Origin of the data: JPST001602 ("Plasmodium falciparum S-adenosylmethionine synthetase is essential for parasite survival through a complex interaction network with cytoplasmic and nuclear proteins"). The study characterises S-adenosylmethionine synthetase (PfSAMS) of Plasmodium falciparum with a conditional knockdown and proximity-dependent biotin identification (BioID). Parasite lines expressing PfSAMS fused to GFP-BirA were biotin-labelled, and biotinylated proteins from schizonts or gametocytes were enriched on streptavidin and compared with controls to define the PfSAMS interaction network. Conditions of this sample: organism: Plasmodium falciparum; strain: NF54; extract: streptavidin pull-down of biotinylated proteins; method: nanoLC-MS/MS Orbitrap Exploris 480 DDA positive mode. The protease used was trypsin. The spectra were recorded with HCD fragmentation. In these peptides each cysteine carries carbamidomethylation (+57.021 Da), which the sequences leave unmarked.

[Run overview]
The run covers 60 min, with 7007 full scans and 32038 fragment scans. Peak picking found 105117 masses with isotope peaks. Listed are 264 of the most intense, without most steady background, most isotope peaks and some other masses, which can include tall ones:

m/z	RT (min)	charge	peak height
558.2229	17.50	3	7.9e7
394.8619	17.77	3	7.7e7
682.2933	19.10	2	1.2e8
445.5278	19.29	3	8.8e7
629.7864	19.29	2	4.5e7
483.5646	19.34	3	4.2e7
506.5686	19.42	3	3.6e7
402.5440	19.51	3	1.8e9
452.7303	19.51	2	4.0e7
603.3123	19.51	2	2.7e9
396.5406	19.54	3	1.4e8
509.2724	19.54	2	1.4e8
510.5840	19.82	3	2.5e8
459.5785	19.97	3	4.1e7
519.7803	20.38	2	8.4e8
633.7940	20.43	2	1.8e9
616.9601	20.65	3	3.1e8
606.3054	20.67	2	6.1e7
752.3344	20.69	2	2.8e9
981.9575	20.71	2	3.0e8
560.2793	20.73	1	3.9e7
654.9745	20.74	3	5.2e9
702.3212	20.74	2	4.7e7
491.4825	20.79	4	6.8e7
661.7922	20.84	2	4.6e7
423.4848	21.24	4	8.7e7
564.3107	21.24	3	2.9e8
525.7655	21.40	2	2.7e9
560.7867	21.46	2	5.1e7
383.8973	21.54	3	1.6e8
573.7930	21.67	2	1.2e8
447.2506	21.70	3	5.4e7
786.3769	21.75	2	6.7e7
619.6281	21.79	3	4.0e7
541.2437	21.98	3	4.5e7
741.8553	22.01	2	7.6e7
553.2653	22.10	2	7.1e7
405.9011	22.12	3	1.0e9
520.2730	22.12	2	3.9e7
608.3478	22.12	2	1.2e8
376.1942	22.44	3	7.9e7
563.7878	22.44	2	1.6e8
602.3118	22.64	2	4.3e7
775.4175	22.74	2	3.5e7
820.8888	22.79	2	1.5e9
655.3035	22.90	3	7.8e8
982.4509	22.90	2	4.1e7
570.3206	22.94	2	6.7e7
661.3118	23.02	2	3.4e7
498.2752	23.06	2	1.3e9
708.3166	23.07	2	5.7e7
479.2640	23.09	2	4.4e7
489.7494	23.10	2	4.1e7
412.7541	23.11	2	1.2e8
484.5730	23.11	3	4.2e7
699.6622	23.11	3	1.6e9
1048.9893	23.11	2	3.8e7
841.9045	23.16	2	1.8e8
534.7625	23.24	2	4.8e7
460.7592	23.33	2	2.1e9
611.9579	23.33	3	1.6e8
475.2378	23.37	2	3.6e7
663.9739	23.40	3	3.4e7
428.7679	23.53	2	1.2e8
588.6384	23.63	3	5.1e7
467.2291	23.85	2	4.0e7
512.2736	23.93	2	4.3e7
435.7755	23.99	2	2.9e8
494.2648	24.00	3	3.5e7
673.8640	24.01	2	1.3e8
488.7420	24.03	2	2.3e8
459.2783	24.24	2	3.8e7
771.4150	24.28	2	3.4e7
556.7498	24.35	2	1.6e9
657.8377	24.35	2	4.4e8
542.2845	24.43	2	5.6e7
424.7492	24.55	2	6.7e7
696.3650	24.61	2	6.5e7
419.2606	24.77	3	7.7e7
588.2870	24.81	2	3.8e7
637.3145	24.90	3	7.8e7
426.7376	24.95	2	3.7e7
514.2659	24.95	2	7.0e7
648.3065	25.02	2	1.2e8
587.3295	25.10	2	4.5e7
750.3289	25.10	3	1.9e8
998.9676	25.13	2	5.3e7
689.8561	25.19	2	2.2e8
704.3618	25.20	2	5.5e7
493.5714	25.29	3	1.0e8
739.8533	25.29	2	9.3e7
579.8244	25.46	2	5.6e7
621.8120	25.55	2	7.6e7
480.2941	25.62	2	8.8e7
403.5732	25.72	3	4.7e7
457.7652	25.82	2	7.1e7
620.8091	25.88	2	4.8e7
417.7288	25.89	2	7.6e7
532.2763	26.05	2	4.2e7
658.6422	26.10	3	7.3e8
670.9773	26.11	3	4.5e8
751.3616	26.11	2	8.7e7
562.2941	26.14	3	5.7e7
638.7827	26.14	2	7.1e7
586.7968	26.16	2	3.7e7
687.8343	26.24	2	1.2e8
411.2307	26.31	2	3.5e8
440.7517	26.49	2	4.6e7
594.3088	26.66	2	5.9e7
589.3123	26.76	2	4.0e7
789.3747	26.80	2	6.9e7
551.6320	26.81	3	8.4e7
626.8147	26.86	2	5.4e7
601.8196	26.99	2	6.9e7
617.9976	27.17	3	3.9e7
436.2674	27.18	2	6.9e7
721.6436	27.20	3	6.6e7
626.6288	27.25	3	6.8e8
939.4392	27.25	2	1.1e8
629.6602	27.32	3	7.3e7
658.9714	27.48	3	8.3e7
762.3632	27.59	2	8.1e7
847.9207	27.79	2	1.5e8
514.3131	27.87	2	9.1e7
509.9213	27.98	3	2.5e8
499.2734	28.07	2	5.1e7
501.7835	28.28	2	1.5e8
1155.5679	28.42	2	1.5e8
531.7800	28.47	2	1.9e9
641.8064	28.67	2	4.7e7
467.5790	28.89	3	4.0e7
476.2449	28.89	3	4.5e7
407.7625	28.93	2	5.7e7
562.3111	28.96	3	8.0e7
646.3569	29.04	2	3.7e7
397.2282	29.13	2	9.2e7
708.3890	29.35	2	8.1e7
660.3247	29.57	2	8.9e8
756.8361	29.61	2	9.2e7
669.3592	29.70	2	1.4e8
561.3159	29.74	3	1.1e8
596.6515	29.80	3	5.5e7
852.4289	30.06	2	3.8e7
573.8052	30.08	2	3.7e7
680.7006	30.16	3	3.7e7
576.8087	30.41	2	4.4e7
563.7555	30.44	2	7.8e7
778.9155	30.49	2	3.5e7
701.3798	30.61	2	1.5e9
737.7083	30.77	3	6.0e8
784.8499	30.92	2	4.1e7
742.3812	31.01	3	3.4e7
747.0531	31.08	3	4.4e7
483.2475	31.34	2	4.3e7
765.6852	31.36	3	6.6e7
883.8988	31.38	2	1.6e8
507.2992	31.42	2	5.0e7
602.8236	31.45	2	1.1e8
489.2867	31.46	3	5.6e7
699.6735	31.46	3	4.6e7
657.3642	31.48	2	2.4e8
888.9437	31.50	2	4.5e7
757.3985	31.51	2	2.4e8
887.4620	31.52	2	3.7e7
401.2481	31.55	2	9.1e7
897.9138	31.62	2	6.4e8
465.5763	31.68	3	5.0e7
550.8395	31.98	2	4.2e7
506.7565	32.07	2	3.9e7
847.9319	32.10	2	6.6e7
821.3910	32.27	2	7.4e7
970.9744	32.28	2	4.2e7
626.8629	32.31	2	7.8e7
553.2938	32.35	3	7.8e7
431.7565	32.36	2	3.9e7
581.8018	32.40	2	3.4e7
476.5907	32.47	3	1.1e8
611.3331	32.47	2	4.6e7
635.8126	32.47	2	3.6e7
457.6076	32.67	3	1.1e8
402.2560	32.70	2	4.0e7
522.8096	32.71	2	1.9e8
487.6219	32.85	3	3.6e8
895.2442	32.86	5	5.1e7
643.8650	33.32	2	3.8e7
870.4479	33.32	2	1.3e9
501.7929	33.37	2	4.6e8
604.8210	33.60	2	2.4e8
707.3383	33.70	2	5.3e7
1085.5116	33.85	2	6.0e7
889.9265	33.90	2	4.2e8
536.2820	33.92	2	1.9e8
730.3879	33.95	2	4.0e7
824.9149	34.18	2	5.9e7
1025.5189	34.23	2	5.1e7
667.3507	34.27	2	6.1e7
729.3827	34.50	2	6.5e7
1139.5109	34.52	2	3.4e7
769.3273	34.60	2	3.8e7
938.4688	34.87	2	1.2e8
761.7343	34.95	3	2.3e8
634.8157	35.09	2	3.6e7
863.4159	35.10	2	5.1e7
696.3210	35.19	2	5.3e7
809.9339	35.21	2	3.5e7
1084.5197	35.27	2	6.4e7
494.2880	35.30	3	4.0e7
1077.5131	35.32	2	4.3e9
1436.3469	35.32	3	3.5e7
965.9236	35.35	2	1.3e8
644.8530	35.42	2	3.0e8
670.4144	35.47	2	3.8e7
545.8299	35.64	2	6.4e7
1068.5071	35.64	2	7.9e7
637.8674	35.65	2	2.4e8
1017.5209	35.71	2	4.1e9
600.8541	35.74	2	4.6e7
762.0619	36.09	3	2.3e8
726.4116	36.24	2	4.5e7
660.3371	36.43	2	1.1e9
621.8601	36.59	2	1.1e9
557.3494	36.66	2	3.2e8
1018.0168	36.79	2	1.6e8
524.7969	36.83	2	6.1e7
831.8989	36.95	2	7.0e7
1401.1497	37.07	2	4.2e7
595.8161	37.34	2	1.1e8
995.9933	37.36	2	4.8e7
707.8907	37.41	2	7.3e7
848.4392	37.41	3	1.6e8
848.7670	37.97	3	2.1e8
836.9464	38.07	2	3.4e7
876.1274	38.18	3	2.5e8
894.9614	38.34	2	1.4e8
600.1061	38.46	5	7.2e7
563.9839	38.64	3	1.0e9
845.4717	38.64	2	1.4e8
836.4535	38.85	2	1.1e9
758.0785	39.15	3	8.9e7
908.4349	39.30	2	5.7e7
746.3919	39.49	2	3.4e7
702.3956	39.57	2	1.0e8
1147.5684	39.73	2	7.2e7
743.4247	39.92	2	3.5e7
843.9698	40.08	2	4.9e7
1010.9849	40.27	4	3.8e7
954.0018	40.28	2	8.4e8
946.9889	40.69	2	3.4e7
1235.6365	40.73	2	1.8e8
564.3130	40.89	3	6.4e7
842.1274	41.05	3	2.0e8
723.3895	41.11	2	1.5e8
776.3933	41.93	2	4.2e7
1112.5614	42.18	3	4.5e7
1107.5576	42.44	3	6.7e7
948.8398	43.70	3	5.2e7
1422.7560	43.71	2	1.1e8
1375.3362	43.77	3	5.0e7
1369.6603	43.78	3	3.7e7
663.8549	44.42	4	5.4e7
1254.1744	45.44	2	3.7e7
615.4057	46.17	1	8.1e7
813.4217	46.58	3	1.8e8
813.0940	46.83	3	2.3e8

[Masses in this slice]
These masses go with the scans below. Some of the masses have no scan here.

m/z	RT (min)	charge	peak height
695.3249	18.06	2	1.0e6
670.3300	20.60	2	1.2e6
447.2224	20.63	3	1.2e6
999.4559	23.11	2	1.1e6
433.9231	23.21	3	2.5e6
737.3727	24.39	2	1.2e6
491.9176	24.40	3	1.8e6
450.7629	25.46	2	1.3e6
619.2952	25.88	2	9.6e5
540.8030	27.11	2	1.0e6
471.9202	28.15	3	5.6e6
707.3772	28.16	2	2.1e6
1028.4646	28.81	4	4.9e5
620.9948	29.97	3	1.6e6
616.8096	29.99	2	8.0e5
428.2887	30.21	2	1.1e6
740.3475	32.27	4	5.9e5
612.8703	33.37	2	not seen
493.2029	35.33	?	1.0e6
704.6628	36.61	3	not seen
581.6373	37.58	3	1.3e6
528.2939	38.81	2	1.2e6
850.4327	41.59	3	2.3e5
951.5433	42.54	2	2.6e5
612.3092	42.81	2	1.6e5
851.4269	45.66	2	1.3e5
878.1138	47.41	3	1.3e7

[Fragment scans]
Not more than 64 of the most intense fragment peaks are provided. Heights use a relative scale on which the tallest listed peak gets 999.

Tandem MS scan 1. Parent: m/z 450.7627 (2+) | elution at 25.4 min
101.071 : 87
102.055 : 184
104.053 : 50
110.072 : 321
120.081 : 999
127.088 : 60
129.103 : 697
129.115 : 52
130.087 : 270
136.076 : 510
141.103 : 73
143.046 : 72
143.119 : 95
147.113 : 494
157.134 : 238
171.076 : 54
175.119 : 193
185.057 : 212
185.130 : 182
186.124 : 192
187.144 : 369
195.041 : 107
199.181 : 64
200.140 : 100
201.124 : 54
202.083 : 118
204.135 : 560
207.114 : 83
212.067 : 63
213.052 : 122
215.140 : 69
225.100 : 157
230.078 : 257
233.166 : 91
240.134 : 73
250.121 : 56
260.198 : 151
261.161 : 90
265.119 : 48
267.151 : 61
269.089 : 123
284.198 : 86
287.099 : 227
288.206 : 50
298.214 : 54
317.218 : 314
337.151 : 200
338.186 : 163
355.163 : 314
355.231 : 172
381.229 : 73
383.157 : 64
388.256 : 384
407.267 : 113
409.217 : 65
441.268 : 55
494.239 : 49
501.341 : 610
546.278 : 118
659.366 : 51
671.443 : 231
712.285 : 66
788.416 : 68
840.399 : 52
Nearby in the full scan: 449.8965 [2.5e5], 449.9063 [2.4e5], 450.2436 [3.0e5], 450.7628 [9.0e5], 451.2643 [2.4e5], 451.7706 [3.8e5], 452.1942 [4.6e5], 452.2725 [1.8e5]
Peaks accounted for:
  129.103 y1-18
  501.341 y5
  204.135 y2
  147.113 y1
  388.256 y4
  317.218 y3
  130.087 y1-17
  230.078 b2
  671.443 y7
  287.099 b3
  186.124 y2-18
  269.089 b3-18
  213.052 b2-17
  202.083 a2
  284.198 int. GII
  383.157 b4-17
  212.067 b2-18
  298.214 int. IIA
Best hit: DNGIIAIGK
Match probability: 99%
Not ruled out: n/a

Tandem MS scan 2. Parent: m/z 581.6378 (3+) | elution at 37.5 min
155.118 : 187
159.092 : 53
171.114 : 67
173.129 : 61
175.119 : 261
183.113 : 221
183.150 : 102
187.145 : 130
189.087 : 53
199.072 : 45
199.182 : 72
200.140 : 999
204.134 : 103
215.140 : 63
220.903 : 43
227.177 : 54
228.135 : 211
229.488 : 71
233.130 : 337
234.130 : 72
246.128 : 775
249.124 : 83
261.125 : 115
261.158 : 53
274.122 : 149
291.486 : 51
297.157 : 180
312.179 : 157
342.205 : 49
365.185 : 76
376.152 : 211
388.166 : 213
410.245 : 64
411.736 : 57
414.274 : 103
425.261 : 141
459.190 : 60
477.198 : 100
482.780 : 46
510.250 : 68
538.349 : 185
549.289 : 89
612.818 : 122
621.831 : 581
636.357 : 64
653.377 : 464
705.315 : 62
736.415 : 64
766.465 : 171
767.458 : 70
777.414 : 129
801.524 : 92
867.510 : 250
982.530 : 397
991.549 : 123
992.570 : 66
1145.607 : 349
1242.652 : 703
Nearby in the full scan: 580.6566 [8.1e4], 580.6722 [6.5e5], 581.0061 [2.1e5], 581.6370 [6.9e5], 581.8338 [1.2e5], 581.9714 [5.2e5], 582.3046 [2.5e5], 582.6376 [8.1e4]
Peaks accounted for:
  200.140 a2
  246.128 int. LC-28
  1242.652 y10
  621.831 y10^2+
  653.377 y5
  982.530 y8
  1145.607 y9
  233.130 int. PY-28
  175.119 y1
  867.510 y7
  388.166 b3
  228.135 b2
  376.152 int. PYD
  538.349 y4
  766.465 y6
  312.179 y2
  274.122 int. LC
  425.261 y3
  187.145 int. TL-28
  612.818 y10-18^2+
  261.125 int. PY
  477.198 int. PYDT
  199.182 int. IL-28
  234.130 int. PY-28 iso1
  636.357 y5-17
  215.140 int. TL
  705.315 int. PYDTLD
  227.177 int. IL
  342.205 int. LDI
Best hit: NLCIPYDTLDILHR
Match probability: 99%
Not ruled out: n/a

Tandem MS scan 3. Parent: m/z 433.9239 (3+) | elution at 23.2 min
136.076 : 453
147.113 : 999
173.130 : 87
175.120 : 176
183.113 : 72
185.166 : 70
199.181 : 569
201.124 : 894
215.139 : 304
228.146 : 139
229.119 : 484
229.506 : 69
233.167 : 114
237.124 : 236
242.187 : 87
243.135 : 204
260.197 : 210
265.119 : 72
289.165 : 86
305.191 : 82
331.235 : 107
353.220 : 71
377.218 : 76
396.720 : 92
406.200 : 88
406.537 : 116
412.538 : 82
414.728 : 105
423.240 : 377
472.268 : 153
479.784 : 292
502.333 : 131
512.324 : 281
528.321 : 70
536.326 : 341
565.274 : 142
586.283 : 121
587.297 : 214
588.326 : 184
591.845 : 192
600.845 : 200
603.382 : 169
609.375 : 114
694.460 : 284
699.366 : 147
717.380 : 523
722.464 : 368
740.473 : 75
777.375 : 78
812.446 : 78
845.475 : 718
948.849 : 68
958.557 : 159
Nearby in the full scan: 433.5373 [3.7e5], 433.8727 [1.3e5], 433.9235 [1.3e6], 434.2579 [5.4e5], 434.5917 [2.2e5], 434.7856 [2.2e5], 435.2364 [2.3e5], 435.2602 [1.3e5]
Peaks accounted for:
  147.113 y1
  201.124 a2
  845.475 y7
  717.380 y6
  229.119 b2
  423.240 y7^2+
  536.326 y9^2+
  215.139 int. EL-28
  479.784 y8^2+
  260.197 y2
  243.135 int. EL
  600.845 y10^2+
  591.845 y10-18^2+
  958.557 y8
  699.366 y6-18
  331.235 y3
  414.728 y7-17^2+
  242.187 y2-18
Best hit: VELIKEEQALK
Match probability: 99%
Not ruled out: n/a

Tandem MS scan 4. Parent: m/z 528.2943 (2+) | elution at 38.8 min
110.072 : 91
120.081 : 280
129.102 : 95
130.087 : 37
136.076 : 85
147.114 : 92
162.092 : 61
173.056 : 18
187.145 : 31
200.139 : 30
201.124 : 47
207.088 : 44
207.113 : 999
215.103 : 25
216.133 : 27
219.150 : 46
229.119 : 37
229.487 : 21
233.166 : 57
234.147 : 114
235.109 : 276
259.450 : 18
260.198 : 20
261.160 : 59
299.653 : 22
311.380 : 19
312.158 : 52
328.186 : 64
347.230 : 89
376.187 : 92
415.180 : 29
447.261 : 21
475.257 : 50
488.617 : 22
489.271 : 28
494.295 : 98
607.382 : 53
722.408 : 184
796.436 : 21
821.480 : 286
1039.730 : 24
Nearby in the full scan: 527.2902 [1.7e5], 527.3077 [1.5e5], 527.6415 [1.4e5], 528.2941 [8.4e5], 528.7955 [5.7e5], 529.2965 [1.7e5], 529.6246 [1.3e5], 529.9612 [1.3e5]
Peaks accounted for:
  207.113 a2
  821.480 y7
  120.081 Imm-F
  235.109 b2
  722.408 y6
  234.147 y2
  494.295 y4
  129.102 y1-18
  147.114 y1
  376.187 int. DIF
  347.230 y3
  328.186 int. VDI
  261.160 int. IF
  233.166 int. IF-28
  607.382 y5
  475.257 int. FVDI
  201.124 int. LS
  130.087 y1-17
  229.119 int. DI
  489.271 int. DIFL
  216.133 y2-18
  215.103 int. VD
Best hit: SFVDIFLSK
Match probability: 99%
Not ruled out: n/a

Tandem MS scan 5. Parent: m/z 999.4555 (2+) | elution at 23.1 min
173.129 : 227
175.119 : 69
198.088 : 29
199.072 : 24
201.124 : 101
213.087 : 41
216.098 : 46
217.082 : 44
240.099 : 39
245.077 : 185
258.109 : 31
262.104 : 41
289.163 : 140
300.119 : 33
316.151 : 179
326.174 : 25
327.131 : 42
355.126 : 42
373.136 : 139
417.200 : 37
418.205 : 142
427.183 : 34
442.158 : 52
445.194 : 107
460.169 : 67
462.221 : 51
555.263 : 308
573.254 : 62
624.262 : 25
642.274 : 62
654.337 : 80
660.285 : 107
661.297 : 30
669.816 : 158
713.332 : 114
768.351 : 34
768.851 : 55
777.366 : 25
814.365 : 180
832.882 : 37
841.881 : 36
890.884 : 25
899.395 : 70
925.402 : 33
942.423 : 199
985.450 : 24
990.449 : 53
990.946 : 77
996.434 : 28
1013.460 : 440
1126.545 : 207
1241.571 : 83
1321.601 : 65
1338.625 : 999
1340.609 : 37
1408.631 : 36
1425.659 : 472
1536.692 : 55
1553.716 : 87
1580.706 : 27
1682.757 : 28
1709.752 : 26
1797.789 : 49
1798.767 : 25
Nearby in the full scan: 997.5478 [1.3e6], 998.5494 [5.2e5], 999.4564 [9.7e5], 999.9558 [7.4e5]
Peaks accounted for:
  1338.625 y11
  1425.659 y12
  1013.460 y8
  555.263 y4
  173.129 a2
  1126.545 y9
  942.423 y7
  245.077 int. DE
  814.365 y6
  316.151 b3
  669.816 y11^2+
  418.205 y3
  289.163 y2
  373.136 int. DEQ
  713.332 y12^2+
  445.194 b4
  660.285 b6
  201.124 b2
  1553.716 y13
  1241.571 y10
  654.337 y5
  990.946 precursor-17^2+
  899.395 y15^2+
  175.119 y1
  460.169 int. DEQS
  1321.601 y11-17
  573.254 b5
  642.274 b6-18
  768.851 y13-17^2+
  1536.692 y13-17
  990.449 precursor-18^2+
  1797.789 y15
  216.098 int. QS
  217.082 int. DE-28
  355.126 int. DEQ-18
  213.087 int. PD
  240.099 int. EQ-18
  832.882 y14-18^2+
  417.200 a4
  841.881 y14^2+
  1408.631 y12-17
  427.183 b4-18
  768.351 y13-18^2+
  300.119 int. SPD
  925.402 y7-17
  258.109 int. EQ
  661.297 y11-17^2+
  198.088 int. QS-18
  996.434 y8-17
  1682.757 y14
  1580.706 b14
  1709.752 b15
  890.884 y15-17^2+
  777.366 y13^2+
  326.174 int. PDI
  985.450 b9
Best hit: SIDEQSPDIAQCVHENR
Match probability: 99%
Not ruled out: n/a

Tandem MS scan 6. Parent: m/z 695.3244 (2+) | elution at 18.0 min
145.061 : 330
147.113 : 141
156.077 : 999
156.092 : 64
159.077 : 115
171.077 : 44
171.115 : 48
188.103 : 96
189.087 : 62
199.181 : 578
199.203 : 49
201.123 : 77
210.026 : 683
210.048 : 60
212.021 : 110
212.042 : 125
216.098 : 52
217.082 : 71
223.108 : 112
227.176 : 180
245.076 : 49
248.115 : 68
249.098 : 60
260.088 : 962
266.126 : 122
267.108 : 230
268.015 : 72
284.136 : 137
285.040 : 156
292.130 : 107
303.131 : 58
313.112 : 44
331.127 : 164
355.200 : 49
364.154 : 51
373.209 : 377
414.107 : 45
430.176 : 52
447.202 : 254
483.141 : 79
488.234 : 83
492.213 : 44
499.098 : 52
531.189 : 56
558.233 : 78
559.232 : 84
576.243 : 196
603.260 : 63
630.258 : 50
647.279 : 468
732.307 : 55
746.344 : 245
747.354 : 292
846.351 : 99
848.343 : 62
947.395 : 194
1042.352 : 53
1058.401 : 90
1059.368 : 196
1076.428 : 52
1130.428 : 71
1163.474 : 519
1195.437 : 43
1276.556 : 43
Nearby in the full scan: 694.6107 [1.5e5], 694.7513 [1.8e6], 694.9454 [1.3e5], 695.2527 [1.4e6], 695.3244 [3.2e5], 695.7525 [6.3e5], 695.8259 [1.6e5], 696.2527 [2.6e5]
Peaks accounted for:
  199.181 a2
  1163.474 y10
  373.209 y3
  947.395 y8
  227.176 b2
  147.113 y1
  846.351 y7
  488.234 y4
  603.260 y5
  732.307 y6
  1076.428 y9
  355.200 y3-18
  1276.556 y11
Best hit: LLSETNEDDPEK
Match probability: 99%
Not ruled out: n/a

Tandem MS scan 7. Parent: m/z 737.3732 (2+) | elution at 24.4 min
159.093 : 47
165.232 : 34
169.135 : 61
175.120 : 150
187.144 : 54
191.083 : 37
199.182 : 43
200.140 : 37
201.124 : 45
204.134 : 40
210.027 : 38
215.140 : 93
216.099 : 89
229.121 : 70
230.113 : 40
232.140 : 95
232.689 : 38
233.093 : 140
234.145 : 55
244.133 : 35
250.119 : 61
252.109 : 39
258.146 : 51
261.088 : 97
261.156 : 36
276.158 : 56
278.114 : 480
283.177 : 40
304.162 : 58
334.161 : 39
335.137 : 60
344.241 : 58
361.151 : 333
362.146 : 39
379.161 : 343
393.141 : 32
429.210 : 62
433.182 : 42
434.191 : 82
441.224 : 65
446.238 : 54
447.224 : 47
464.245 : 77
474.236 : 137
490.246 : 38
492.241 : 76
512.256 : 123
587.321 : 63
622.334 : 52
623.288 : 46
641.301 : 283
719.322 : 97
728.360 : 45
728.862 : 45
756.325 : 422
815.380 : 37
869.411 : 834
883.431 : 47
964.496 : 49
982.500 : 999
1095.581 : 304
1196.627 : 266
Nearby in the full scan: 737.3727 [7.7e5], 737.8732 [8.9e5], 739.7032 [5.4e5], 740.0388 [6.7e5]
Peaks accounted for:
  982.500 y8
  869.411 y7
  278.114 b2
  756.325 y6
  379.161 b3
  361.151 b3-18
  1095.581 y9
  641.301 y5
  1196.627 y10
  175.120 y1
  474.236 b4-18
  512.256 y4
  261.088 b2-17
  215.140 int. TI
  216.099 int. NT
  492.241 b4
  441.224 y3
  587.321 b5-18
  250.119 a2
  304.162 y2
  187.144 int. TI-28
  623.288 y5-18
  728.862 precursor-17^2+
  728.360 precursor-18^2+
Best hit: YNTIILDEAHER
Match probability: 99%
Not ruled out: n/a

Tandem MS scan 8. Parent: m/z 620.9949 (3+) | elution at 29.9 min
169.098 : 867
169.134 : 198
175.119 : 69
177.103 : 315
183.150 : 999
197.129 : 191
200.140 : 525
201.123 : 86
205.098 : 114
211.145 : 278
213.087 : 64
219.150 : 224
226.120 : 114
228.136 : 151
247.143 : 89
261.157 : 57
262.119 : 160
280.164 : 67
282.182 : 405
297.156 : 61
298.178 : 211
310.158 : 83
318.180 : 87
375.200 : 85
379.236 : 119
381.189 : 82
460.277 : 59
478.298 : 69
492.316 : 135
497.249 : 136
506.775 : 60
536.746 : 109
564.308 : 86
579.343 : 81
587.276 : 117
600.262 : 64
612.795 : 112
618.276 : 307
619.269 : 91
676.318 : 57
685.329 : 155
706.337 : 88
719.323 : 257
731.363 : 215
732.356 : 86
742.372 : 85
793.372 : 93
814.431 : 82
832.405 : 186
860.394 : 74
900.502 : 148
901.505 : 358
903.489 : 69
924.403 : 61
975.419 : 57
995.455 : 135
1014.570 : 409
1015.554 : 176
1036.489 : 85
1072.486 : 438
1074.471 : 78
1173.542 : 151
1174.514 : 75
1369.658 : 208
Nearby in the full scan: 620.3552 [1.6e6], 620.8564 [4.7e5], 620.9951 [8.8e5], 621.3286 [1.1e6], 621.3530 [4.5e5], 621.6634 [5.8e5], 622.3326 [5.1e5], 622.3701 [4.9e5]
Peaks accounted for:
  183.150 a2
  1072.486 y9
  282.182 int. IPA
  211.145 b2
  731.363 y6
  298.178 int. PVT
  1369.658 y12
  685.329 y12^2+
  1173.542 y10
  228.136 y2-18
  497.249 y4
  492.316 b5
  379.236 b4
  587.276 y10^2+
  536.746 y9^2+
  860.394 y7
  600.262 int. PHHNN
  975.419 y8
  676.318 y12-18^2+
Best hit: PIPALPVTPDEPHHNNI
Match probability: 98%
Not ruled out: n/a

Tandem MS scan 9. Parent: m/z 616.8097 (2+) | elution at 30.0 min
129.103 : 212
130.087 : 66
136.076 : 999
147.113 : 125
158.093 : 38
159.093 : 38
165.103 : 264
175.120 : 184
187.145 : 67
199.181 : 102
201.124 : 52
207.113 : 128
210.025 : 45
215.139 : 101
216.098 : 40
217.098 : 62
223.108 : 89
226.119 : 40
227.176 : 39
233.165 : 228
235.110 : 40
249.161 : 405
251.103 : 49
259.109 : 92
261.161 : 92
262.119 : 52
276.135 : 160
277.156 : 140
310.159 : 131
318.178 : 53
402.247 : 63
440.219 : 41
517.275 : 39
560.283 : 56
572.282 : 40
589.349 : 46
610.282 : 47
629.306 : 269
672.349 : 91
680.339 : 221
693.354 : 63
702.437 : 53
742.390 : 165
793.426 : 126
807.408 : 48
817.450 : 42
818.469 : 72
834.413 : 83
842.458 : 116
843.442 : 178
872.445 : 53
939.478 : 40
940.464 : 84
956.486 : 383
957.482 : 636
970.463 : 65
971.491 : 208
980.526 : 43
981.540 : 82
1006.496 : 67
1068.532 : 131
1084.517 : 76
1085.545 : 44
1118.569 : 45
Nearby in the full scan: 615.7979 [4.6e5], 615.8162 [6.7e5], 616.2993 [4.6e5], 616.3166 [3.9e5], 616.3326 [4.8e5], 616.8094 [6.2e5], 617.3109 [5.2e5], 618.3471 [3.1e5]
Peaks accounted for:
  136.076 Imm-Y
  957.482 y8
  629.306 y5
  175.120 y1
  843.442 y7
  742.390 y6
  276.135 b2
  259.109 b2-17
  1085.545 y9
  572.282 y4
  939.478 y8-18
  158.093 y1-17
Best hit: FQNTLGSYFR
Match probability: 99%
Not ruled out: n/a

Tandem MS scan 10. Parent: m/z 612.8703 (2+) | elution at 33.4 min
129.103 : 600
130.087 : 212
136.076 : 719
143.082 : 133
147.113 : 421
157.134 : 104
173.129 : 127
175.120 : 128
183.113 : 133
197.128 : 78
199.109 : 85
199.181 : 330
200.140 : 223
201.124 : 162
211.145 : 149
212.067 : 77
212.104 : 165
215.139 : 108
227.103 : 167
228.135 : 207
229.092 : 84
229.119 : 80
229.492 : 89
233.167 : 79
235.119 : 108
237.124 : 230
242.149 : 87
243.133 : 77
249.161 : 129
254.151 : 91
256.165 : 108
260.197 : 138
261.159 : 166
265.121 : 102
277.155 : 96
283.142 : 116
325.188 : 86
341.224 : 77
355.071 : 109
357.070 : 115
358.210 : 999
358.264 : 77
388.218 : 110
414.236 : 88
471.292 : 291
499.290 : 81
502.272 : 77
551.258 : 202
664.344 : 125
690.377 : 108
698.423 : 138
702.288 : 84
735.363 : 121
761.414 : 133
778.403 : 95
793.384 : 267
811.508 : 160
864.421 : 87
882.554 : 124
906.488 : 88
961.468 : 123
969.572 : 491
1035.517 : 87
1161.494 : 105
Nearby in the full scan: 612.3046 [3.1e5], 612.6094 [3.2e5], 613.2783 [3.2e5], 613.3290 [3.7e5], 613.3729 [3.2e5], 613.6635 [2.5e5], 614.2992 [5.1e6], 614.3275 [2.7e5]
Peaks accounted for:
  358.210 y3
  129.103 y1-18
  969.572 y9
  147.113 y1
  471.292 y4
  130.087 y1-17
  261.159 y2
  811.508 y7
  698.423 y6
  143.082 b2
  882.554 y8
  256.165 b3
  414.236 b5
  325.188 b4-18
Best hit: AAISALNILPNK
Match probability: 99%
Not ruled out: n/a

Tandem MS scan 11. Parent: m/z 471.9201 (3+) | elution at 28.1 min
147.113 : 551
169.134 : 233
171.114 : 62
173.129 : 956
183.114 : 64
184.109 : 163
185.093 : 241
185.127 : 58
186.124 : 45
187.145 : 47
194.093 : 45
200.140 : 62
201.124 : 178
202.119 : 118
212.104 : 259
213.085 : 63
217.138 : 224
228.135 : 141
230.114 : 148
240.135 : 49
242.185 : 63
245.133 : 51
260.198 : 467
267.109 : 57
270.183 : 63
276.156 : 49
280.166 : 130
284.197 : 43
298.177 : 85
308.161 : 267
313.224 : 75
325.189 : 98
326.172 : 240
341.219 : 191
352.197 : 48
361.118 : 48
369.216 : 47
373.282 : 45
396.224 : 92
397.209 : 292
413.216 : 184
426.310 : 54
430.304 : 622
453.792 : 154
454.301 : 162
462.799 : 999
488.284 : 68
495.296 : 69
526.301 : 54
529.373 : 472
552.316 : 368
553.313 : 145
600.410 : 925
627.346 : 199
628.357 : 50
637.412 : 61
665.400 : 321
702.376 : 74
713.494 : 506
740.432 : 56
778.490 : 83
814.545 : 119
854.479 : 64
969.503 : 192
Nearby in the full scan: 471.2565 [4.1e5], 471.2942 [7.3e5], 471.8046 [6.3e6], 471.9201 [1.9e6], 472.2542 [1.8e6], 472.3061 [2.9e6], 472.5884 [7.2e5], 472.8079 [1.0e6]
Peaks accounted for:
  173.129 a2
  147.113 y1
  627.346 y5
  969.503 y8
  413.216 y3
  201.124 b2
  183.114 b2-18
  854.479 y7
  740.432 y6
  526.301 y4
  276.156 y2
  352.197 int. TIH
  361.118 int. MDN
Best hit: SILMDNITIHEK
Match probability: 99%
Not ruled out: n/a

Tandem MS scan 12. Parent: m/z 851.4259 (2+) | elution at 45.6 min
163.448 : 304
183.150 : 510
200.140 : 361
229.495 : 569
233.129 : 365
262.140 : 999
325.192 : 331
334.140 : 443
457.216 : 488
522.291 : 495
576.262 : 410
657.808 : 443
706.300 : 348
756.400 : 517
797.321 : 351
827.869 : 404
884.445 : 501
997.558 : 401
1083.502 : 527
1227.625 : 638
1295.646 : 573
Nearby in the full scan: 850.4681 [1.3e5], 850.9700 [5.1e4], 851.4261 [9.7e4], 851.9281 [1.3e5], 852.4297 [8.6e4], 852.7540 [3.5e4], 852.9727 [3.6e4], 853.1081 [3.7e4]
Peaks accounted for:
  262.140 y2
  1227.625 y10
  756.400 y6
  884.445 y7
  522.291 y4
  457.216 b4-18
  576.262 b5
Best hit: [Gln->pyro-Glu]-QLSYTELQSFFIDK
Match probability: 90%
Not ruled out: n/a

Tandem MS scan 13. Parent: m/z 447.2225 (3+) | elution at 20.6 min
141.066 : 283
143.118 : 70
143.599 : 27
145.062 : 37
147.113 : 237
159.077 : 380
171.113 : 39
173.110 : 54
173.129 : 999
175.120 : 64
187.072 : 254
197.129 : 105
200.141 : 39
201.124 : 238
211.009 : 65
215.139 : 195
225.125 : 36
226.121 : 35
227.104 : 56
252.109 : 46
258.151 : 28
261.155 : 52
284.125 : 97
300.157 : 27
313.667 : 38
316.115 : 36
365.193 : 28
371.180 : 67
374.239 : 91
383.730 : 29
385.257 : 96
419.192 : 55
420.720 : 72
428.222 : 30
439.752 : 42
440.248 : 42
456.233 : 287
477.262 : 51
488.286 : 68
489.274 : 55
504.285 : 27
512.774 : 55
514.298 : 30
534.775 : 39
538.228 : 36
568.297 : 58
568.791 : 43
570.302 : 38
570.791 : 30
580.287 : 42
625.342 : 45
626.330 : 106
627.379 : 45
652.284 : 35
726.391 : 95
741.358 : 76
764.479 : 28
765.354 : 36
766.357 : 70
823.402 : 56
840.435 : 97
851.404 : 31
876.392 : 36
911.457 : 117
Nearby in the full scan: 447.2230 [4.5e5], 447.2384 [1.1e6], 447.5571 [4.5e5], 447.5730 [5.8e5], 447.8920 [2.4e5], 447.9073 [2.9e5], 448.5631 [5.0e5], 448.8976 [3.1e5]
Peaks accounted for:
  159.077 a2
  456.233 y8^2+
  187.072 b2
  147.113 y1
  911.457 y8
  626.330 y5
  374.239 y3
  741.358 y6
  371.180 y6^2+
  568.297 y10-18^2+
  489.274 y4
  512.774 y9^2+
  568.791 y10-17^2+
  313.667 y5^2+
  316.115 b3
  851.404 b8
  300.157 int. EIG
Best hit: GEEIGLDHDNIK
Match probability: 99%
Not ruled out: n/a
Probable second peptide in the scan: SIADINTHNLNK (3+, m/z 447.24): b2 201.124, y2 261.155, y4 488.286, y5 625.342, y6 726.391, y7 840.435

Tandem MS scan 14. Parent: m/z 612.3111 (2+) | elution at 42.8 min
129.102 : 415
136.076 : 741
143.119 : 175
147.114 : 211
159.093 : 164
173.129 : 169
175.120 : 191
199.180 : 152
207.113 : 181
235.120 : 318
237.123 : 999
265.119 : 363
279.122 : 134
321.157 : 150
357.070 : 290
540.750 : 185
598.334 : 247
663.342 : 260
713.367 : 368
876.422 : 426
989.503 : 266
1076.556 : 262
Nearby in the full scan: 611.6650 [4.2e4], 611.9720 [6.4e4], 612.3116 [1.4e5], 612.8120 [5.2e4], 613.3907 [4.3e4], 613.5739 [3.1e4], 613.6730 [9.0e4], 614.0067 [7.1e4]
Peaks accounted for:
  136.076 Imm-Y
  876.422 y6
  713.367 y5
  989.503 y7
  1076.556 y8
  598.334 y4
  175.120 y1
  207.113 a2
  321.157 y2-17
Best hit: FSLYDIFYR
Match probability: 99%
Not ruled out: n/a

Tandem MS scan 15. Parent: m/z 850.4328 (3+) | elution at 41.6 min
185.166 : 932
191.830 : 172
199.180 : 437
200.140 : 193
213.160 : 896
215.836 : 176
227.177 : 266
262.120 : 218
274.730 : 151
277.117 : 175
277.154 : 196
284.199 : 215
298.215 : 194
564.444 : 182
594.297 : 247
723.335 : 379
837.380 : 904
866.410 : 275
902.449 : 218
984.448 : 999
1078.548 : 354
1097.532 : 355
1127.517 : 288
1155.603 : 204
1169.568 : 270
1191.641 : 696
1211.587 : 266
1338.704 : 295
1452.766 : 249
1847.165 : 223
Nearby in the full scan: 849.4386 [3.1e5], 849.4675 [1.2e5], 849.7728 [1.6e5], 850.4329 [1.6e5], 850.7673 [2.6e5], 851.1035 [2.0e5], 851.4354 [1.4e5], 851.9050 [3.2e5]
Peaks accounted for:
  984.448 y8
  185.166 a2
  837.380 y7
  213.160 b2
  1191.641 b11
  199.180 int. LI-28
  723.335 y6
  1097.532 y9
  1078.548 b10
  1338.704 b12
  227.177 int. LI
  1211.587 y10
  1452.766 b13
  594.297 y5
  262.120 int. FN
Best hit: VLISNLHN[Deamidated]GELFNLFNECSSIK
Match probability: 70%
Not ruled out: VLISN[Deamidated]LHNGELFNLFNECSSIK, probability 15%
The doubt is over which residue is modified.

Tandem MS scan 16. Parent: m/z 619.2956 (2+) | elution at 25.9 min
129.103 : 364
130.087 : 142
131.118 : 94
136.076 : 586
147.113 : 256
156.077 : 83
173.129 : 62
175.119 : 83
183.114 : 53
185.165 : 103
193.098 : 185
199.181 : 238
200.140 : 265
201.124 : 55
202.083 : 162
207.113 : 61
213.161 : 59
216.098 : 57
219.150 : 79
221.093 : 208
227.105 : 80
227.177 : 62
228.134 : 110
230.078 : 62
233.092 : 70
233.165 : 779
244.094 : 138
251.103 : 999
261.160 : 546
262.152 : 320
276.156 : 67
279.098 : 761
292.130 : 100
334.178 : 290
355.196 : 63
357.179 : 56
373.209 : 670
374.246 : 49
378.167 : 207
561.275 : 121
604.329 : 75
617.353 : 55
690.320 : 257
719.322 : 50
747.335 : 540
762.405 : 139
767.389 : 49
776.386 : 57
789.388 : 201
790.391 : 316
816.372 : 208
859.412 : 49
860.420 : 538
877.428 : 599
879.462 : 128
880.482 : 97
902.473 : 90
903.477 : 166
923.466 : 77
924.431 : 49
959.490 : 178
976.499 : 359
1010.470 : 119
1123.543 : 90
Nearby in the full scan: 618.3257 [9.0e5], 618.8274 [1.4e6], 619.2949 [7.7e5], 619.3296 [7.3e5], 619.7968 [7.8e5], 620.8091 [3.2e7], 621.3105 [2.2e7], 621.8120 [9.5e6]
Peaks accounted for:
  251.103 a2
  279.098 b2
  373.209 y3
  136.076 Imm-Y
  747.335 y7
  860.420 y8
  129.103 y1-18
  690.320 y6
  147.113 y1
  378.167 b3
  959.490 y9
  130.087 y1-17
  244.094 int. GEG
  561.275 y5
  185.165 int. VL-28
  227.105 int. PE
  276.156 y2
  355.196 y3-18
  213.161 int. VL
  357.179 int. LGEG
Best hit: DYVLGEGMPEK
Match probability: 99%
Not ruled out: n/a

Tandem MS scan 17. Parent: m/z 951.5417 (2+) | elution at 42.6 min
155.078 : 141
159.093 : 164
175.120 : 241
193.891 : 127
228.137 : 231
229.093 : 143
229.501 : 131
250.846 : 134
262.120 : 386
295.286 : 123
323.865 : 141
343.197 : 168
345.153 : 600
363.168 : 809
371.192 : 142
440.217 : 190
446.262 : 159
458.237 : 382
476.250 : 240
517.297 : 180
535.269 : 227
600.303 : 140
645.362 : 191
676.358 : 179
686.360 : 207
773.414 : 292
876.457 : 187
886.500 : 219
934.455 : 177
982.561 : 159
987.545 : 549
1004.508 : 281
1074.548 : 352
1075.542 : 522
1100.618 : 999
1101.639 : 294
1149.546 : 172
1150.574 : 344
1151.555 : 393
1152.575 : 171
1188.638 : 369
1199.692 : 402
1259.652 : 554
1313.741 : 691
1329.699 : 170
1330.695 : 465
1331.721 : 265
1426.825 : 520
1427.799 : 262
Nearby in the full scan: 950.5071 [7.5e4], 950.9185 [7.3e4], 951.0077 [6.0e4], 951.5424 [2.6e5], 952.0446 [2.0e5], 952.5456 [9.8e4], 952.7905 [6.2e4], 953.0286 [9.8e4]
Peaks accounted for:
  1100.618 y10
  363.168 b3
  1313.741 y12
  345.153 b3-18
  987.545 y9
  1426.825 y13
  1199.692 y11
  262.120 b2
  458.237 b4-18
  773.414 y7
  476.250 b4
  886.500 y8
  645.362 y6
  517.297 y5
  343.197 int. TIQ
  446.262 y4
  371.192 int. AALD
Best hit: FNTILNVITIQQAALDK
Match probability: 99%
Not ruled out: n/a

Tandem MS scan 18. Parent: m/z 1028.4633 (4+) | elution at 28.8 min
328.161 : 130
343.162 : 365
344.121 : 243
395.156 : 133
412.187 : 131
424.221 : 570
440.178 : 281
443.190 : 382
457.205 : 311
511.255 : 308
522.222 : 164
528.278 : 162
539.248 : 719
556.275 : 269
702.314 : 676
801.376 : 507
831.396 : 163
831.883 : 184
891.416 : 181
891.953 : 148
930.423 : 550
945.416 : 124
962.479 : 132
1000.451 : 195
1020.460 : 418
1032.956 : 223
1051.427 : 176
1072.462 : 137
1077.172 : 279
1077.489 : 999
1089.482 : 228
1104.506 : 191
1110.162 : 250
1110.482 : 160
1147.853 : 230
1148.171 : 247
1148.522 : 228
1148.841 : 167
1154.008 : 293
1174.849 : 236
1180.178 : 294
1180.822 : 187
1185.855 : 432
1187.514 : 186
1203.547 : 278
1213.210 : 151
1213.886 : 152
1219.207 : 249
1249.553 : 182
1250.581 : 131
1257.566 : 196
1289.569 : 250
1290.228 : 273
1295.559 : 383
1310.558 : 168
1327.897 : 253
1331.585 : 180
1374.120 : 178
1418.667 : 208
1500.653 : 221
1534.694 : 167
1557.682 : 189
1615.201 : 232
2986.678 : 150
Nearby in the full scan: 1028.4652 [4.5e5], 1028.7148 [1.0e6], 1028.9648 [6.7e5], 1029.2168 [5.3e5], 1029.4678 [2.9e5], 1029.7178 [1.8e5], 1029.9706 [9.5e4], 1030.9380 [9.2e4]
Peaks accounted for:
  1077.489 y8
  539.248 y4
  702.314 y5
  424.221 y3
  930.423 y7
  801.376 y6
  1185.855 y30^3+
  443.190 int. NDNV
  343.162 b3
  457.205 b4
  1154.008 y19^2+
  440.178 b4-17
  1203.547 y20^2+
  556.275 b5
  1289.569 b23^2+
  344.121 int. NDN
  1147.853 y29^3+
  1089.482 y18^2+
  1418.667 y11
  1000.451 y25^3+
  1557.682 y26^2+
  1374.120 y23^2+
  522.222 y4-17
  831.396 y13^2+
  528.278 a5
  328.161 int. NVN
Best hit: INDNVNNVNDDHQNVVENTEGDKDNNLFEVYDYNK
Match probability: 99%
Not ruled out: n/a

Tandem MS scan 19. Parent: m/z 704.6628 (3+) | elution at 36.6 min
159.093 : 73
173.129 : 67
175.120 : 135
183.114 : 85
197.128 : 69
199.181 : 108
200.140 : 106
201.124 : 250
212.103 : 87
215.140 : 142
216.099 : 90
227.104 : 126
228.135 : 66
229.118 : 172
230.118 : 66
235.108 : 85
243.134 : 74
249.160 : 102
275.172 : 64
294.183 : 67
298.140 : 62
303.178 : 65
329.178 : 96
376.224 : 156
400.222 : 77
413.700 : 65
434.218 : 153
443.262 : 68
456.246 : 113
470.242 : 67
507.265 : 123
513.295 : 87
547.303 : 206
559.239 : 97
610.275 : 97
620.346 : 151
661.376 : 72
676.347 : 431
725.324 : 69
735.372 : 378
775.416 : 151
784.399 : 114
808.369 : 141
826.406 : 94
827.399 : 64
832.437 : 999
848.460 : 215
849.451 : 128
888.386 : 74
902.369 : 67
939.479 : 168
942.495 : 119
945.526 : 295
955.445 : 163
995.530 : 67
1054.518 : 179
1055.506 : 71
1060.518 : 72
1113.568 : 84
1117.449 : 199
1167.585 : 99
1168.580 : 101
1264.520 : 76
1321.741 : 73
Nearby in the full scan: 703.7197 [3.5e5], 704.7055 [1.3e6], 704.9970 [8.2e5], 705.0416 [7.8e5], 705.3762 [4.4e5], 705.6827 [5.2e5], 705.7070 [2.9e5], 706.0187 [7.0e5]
Peaks accounted for:
  735.372 y6
  848.460 y7
  1117.449 b10
  376.224 y3
  620.346 y5
  507.265 y4
  559.239 b10^2+
  216.099 b2
  1264.520 b11
  888.386 b8
  725.324 b7
  995.530 y8
  275.172 y2
Best hit: TNSGHIDYNDFLDIMTQK
Match probability: 99%
Not ruled out: n/a
Probable second peptide in the scan: IDPEAEKEAALLGVEIMQR (3+, m/z 704.71): y1 175.120, b2 229.118, y2 303.178, y3 434.218, y4 547.303, y5 676.347, y6 775.416, y7 832.437, y8 945.526

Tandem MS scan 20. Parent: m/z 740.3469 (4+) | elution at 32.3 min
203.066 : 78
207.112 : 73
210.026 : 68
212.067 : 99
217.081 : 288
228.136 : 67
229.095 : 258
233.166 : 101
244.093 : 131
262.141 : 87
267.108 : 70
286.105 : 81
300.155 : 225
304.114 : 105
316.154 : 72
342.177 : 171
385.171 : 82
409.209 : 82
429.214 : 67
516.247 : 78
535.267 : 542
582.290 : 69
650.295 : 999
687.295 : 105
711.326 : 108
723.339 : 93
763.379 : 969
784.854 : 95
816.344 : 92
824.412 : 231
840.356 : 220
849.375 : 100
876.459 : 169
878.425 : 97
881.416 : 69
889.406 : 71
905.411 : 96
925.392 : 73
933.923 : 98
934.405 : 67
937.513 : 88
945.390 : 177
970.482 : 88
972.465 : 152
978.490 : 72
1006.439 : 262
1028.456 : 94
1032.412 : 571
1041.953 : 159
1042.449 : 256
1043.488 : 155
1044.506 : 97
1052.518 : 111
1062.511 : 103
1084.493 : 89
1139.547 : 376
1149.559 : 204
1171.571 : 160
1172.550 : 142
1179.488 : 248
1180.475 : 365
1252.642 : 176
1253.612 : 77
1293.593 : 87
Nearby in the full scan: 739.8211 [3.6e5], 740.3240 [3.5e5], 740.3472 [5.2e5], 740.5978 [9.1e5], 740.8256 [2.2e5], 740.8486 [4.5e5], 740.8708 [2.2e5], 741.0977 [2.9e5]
Peaks accounted for:
  650.295 y5
  763.379 y6
  535.267 y4
  217.081 b2
  1006.439 b18^2+
  1042.449 b19^2+ iso1
  300.155 int. DAI
  840.356 b8
  1149.559 y10
  876.459 y7
  1041.953 b19^2+
  244.093 int. NE
  304.114 b3
  1062.511 y9
  1044.506 y9-18
  905.411 b16^2+
  1293.593 b12
  385.171 b4-18
  286.105 b3-18
  203.066 int. SD
  881.416 y15-17^2+
Best hit: SESVNEGHPDKICDQISDAILDSCLR
Match probability: 90%
Not ruled out: n/a

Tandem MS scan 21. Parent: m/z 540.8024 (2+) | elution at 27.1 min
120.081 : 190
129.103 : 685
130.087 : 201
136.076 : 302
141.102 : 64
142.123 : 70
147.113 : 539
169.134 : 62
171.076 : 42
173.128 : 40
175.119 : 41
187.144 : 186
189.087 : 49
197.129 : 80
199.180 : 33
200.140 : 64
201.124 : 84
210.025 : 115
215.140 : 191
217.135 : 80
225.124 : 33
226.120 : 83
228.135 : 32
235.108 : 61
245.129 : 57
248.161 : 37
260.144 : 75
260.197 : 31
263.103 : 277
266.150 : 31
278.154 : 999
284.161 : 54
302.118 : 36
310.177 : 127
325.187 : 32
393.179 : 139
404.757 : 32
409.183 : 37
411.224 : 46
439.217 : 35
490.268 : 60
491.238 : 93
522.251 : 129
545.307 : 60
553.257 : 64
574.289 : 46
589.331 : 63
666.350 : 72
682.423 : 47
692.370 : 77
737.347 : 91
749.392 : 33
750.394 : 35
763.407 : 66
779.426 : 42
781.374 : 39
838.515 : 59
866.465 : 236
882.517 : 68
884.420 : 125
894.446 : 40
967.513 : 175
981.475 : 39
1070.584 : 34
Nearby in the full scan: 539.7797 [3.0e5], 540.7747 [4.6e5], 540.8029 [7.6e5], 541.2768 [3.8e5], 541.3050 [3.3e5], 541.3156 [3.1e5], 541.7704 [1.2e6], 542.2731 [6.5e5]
Peaks accounted for:
  129.103 y1-18
  147.113 y1
  136.076 Imm-Y
  866.465 y7
  130.087 y1-17
  215.140 b2
  187.144 a2
  967.513 y8
  310.177 y2
  197.129 b2-18
  666.350 y5
  553.257 y4
  284.161 b3-18
  779.426 y6
  439.217 y3
Best hit: ITSLLNEYK
Match probability: 99%
Not ruled out: n/a

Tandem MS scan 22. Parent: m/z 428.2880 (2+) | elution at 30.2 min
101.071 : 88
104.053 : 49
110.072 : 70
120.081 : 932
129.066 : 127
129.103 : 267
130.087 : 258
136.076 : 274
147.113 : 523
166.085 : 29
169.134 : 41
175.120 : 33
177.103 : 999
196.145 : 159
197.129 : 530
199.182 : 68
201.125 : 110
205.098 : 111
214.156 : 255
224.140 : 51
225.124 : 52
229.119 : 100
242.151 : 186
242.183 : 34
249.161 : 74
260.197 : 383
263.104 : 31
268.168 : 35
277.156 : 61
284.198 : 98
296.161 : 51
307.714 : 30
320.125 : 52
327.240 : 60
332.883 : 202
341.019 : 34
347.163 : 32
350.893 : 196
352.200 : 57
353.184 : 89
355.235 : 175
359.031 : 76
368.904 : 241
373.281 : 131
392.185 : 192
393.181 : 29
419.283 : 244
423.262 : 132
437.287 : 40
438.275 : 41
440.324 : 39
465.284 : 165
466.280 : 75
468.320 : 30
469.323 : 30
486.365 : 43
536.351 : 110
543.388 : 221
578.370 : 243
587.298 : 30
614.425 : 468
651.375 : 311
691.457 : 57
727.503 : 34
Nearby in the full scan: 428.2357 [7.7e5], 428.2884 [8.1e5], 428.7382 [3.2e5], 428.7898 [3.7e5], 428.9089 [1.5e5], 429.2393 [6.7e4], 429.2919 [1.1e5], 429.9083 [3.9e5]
Peaks accounted for:
  147.113 y1
  614.425 y6
  260.197 y2
  129.103 y1-18
  130.087 y1-17
  214.156 a2
  419.283 precursor-18^2+
  578.370 b6-18
  543.388 y5
  242.151 b2
  355.235 int. IAGL
  465.284 b5-18
  373.281 y3
  284.198 int. GLL
  353.184 b4-17
  101.071 a1
  352.200 b4-18
  691.457 b7-18
  225.124 b2-17
  296.161 b3-17
  224.140 b2-18
  486.365 y4
  727.503 y7
  307.714 y6^2+
Best hit: QIAGLLIK
Match probability: 99%
Not ruled out: n/a

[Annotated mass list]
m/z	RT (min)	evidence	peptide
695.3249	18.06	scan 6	LLSETNEDDPEK
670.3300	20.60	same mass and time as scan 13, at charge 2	GEEIGLDHDNIK
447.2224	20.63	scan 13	GEEIGLDHDNIK
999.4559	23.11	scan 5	SIDEQSPDIAQCVHENR
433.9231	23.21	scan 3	VELIKEEQALK
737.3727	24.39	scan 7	YNTIILDEAHER
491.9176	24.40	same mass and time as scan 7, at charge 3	YNTIILDEAHER
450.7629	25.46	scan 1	DNGIIAIGK
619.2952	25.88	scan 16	DYVLGEGMPEK
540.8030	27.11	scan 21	ITSLLNEYK
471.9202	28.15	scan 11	SILMDNITIHEK
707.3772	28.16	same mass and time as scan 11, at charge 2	SILMDNITIHEK
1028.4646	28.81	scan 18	INDNVNNVNDDHQNVVENTEGDKDNNLFEVYDYNK
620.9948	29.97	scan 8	PIPALPVTPDEPHHNNI
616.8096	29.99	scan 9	FQNTLGSYFR
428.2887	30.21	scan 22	QIAGLLIK
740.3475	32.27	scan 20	SESVNEGHPDKICDQISDAILDSCLR
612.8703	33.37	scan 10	AAISALNILPNK
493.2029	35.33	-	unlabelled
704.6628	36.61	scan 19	TNSGHIDYNDFLDIMTQK
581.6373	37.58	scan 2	NLCIPYDTLDILHR
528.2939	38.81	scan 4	SFVDIFLSK
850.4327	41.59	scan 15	VLISNLHN[Deamidated]GELFNLFNECSSIK (site uncertain)
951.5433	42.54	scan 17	FNTILNVITIQQAALDK
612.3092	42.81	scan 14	FSLYDIFYR
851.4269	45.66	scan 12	[Gln->pyro-Glu]-QLSYTELQSFFIDK
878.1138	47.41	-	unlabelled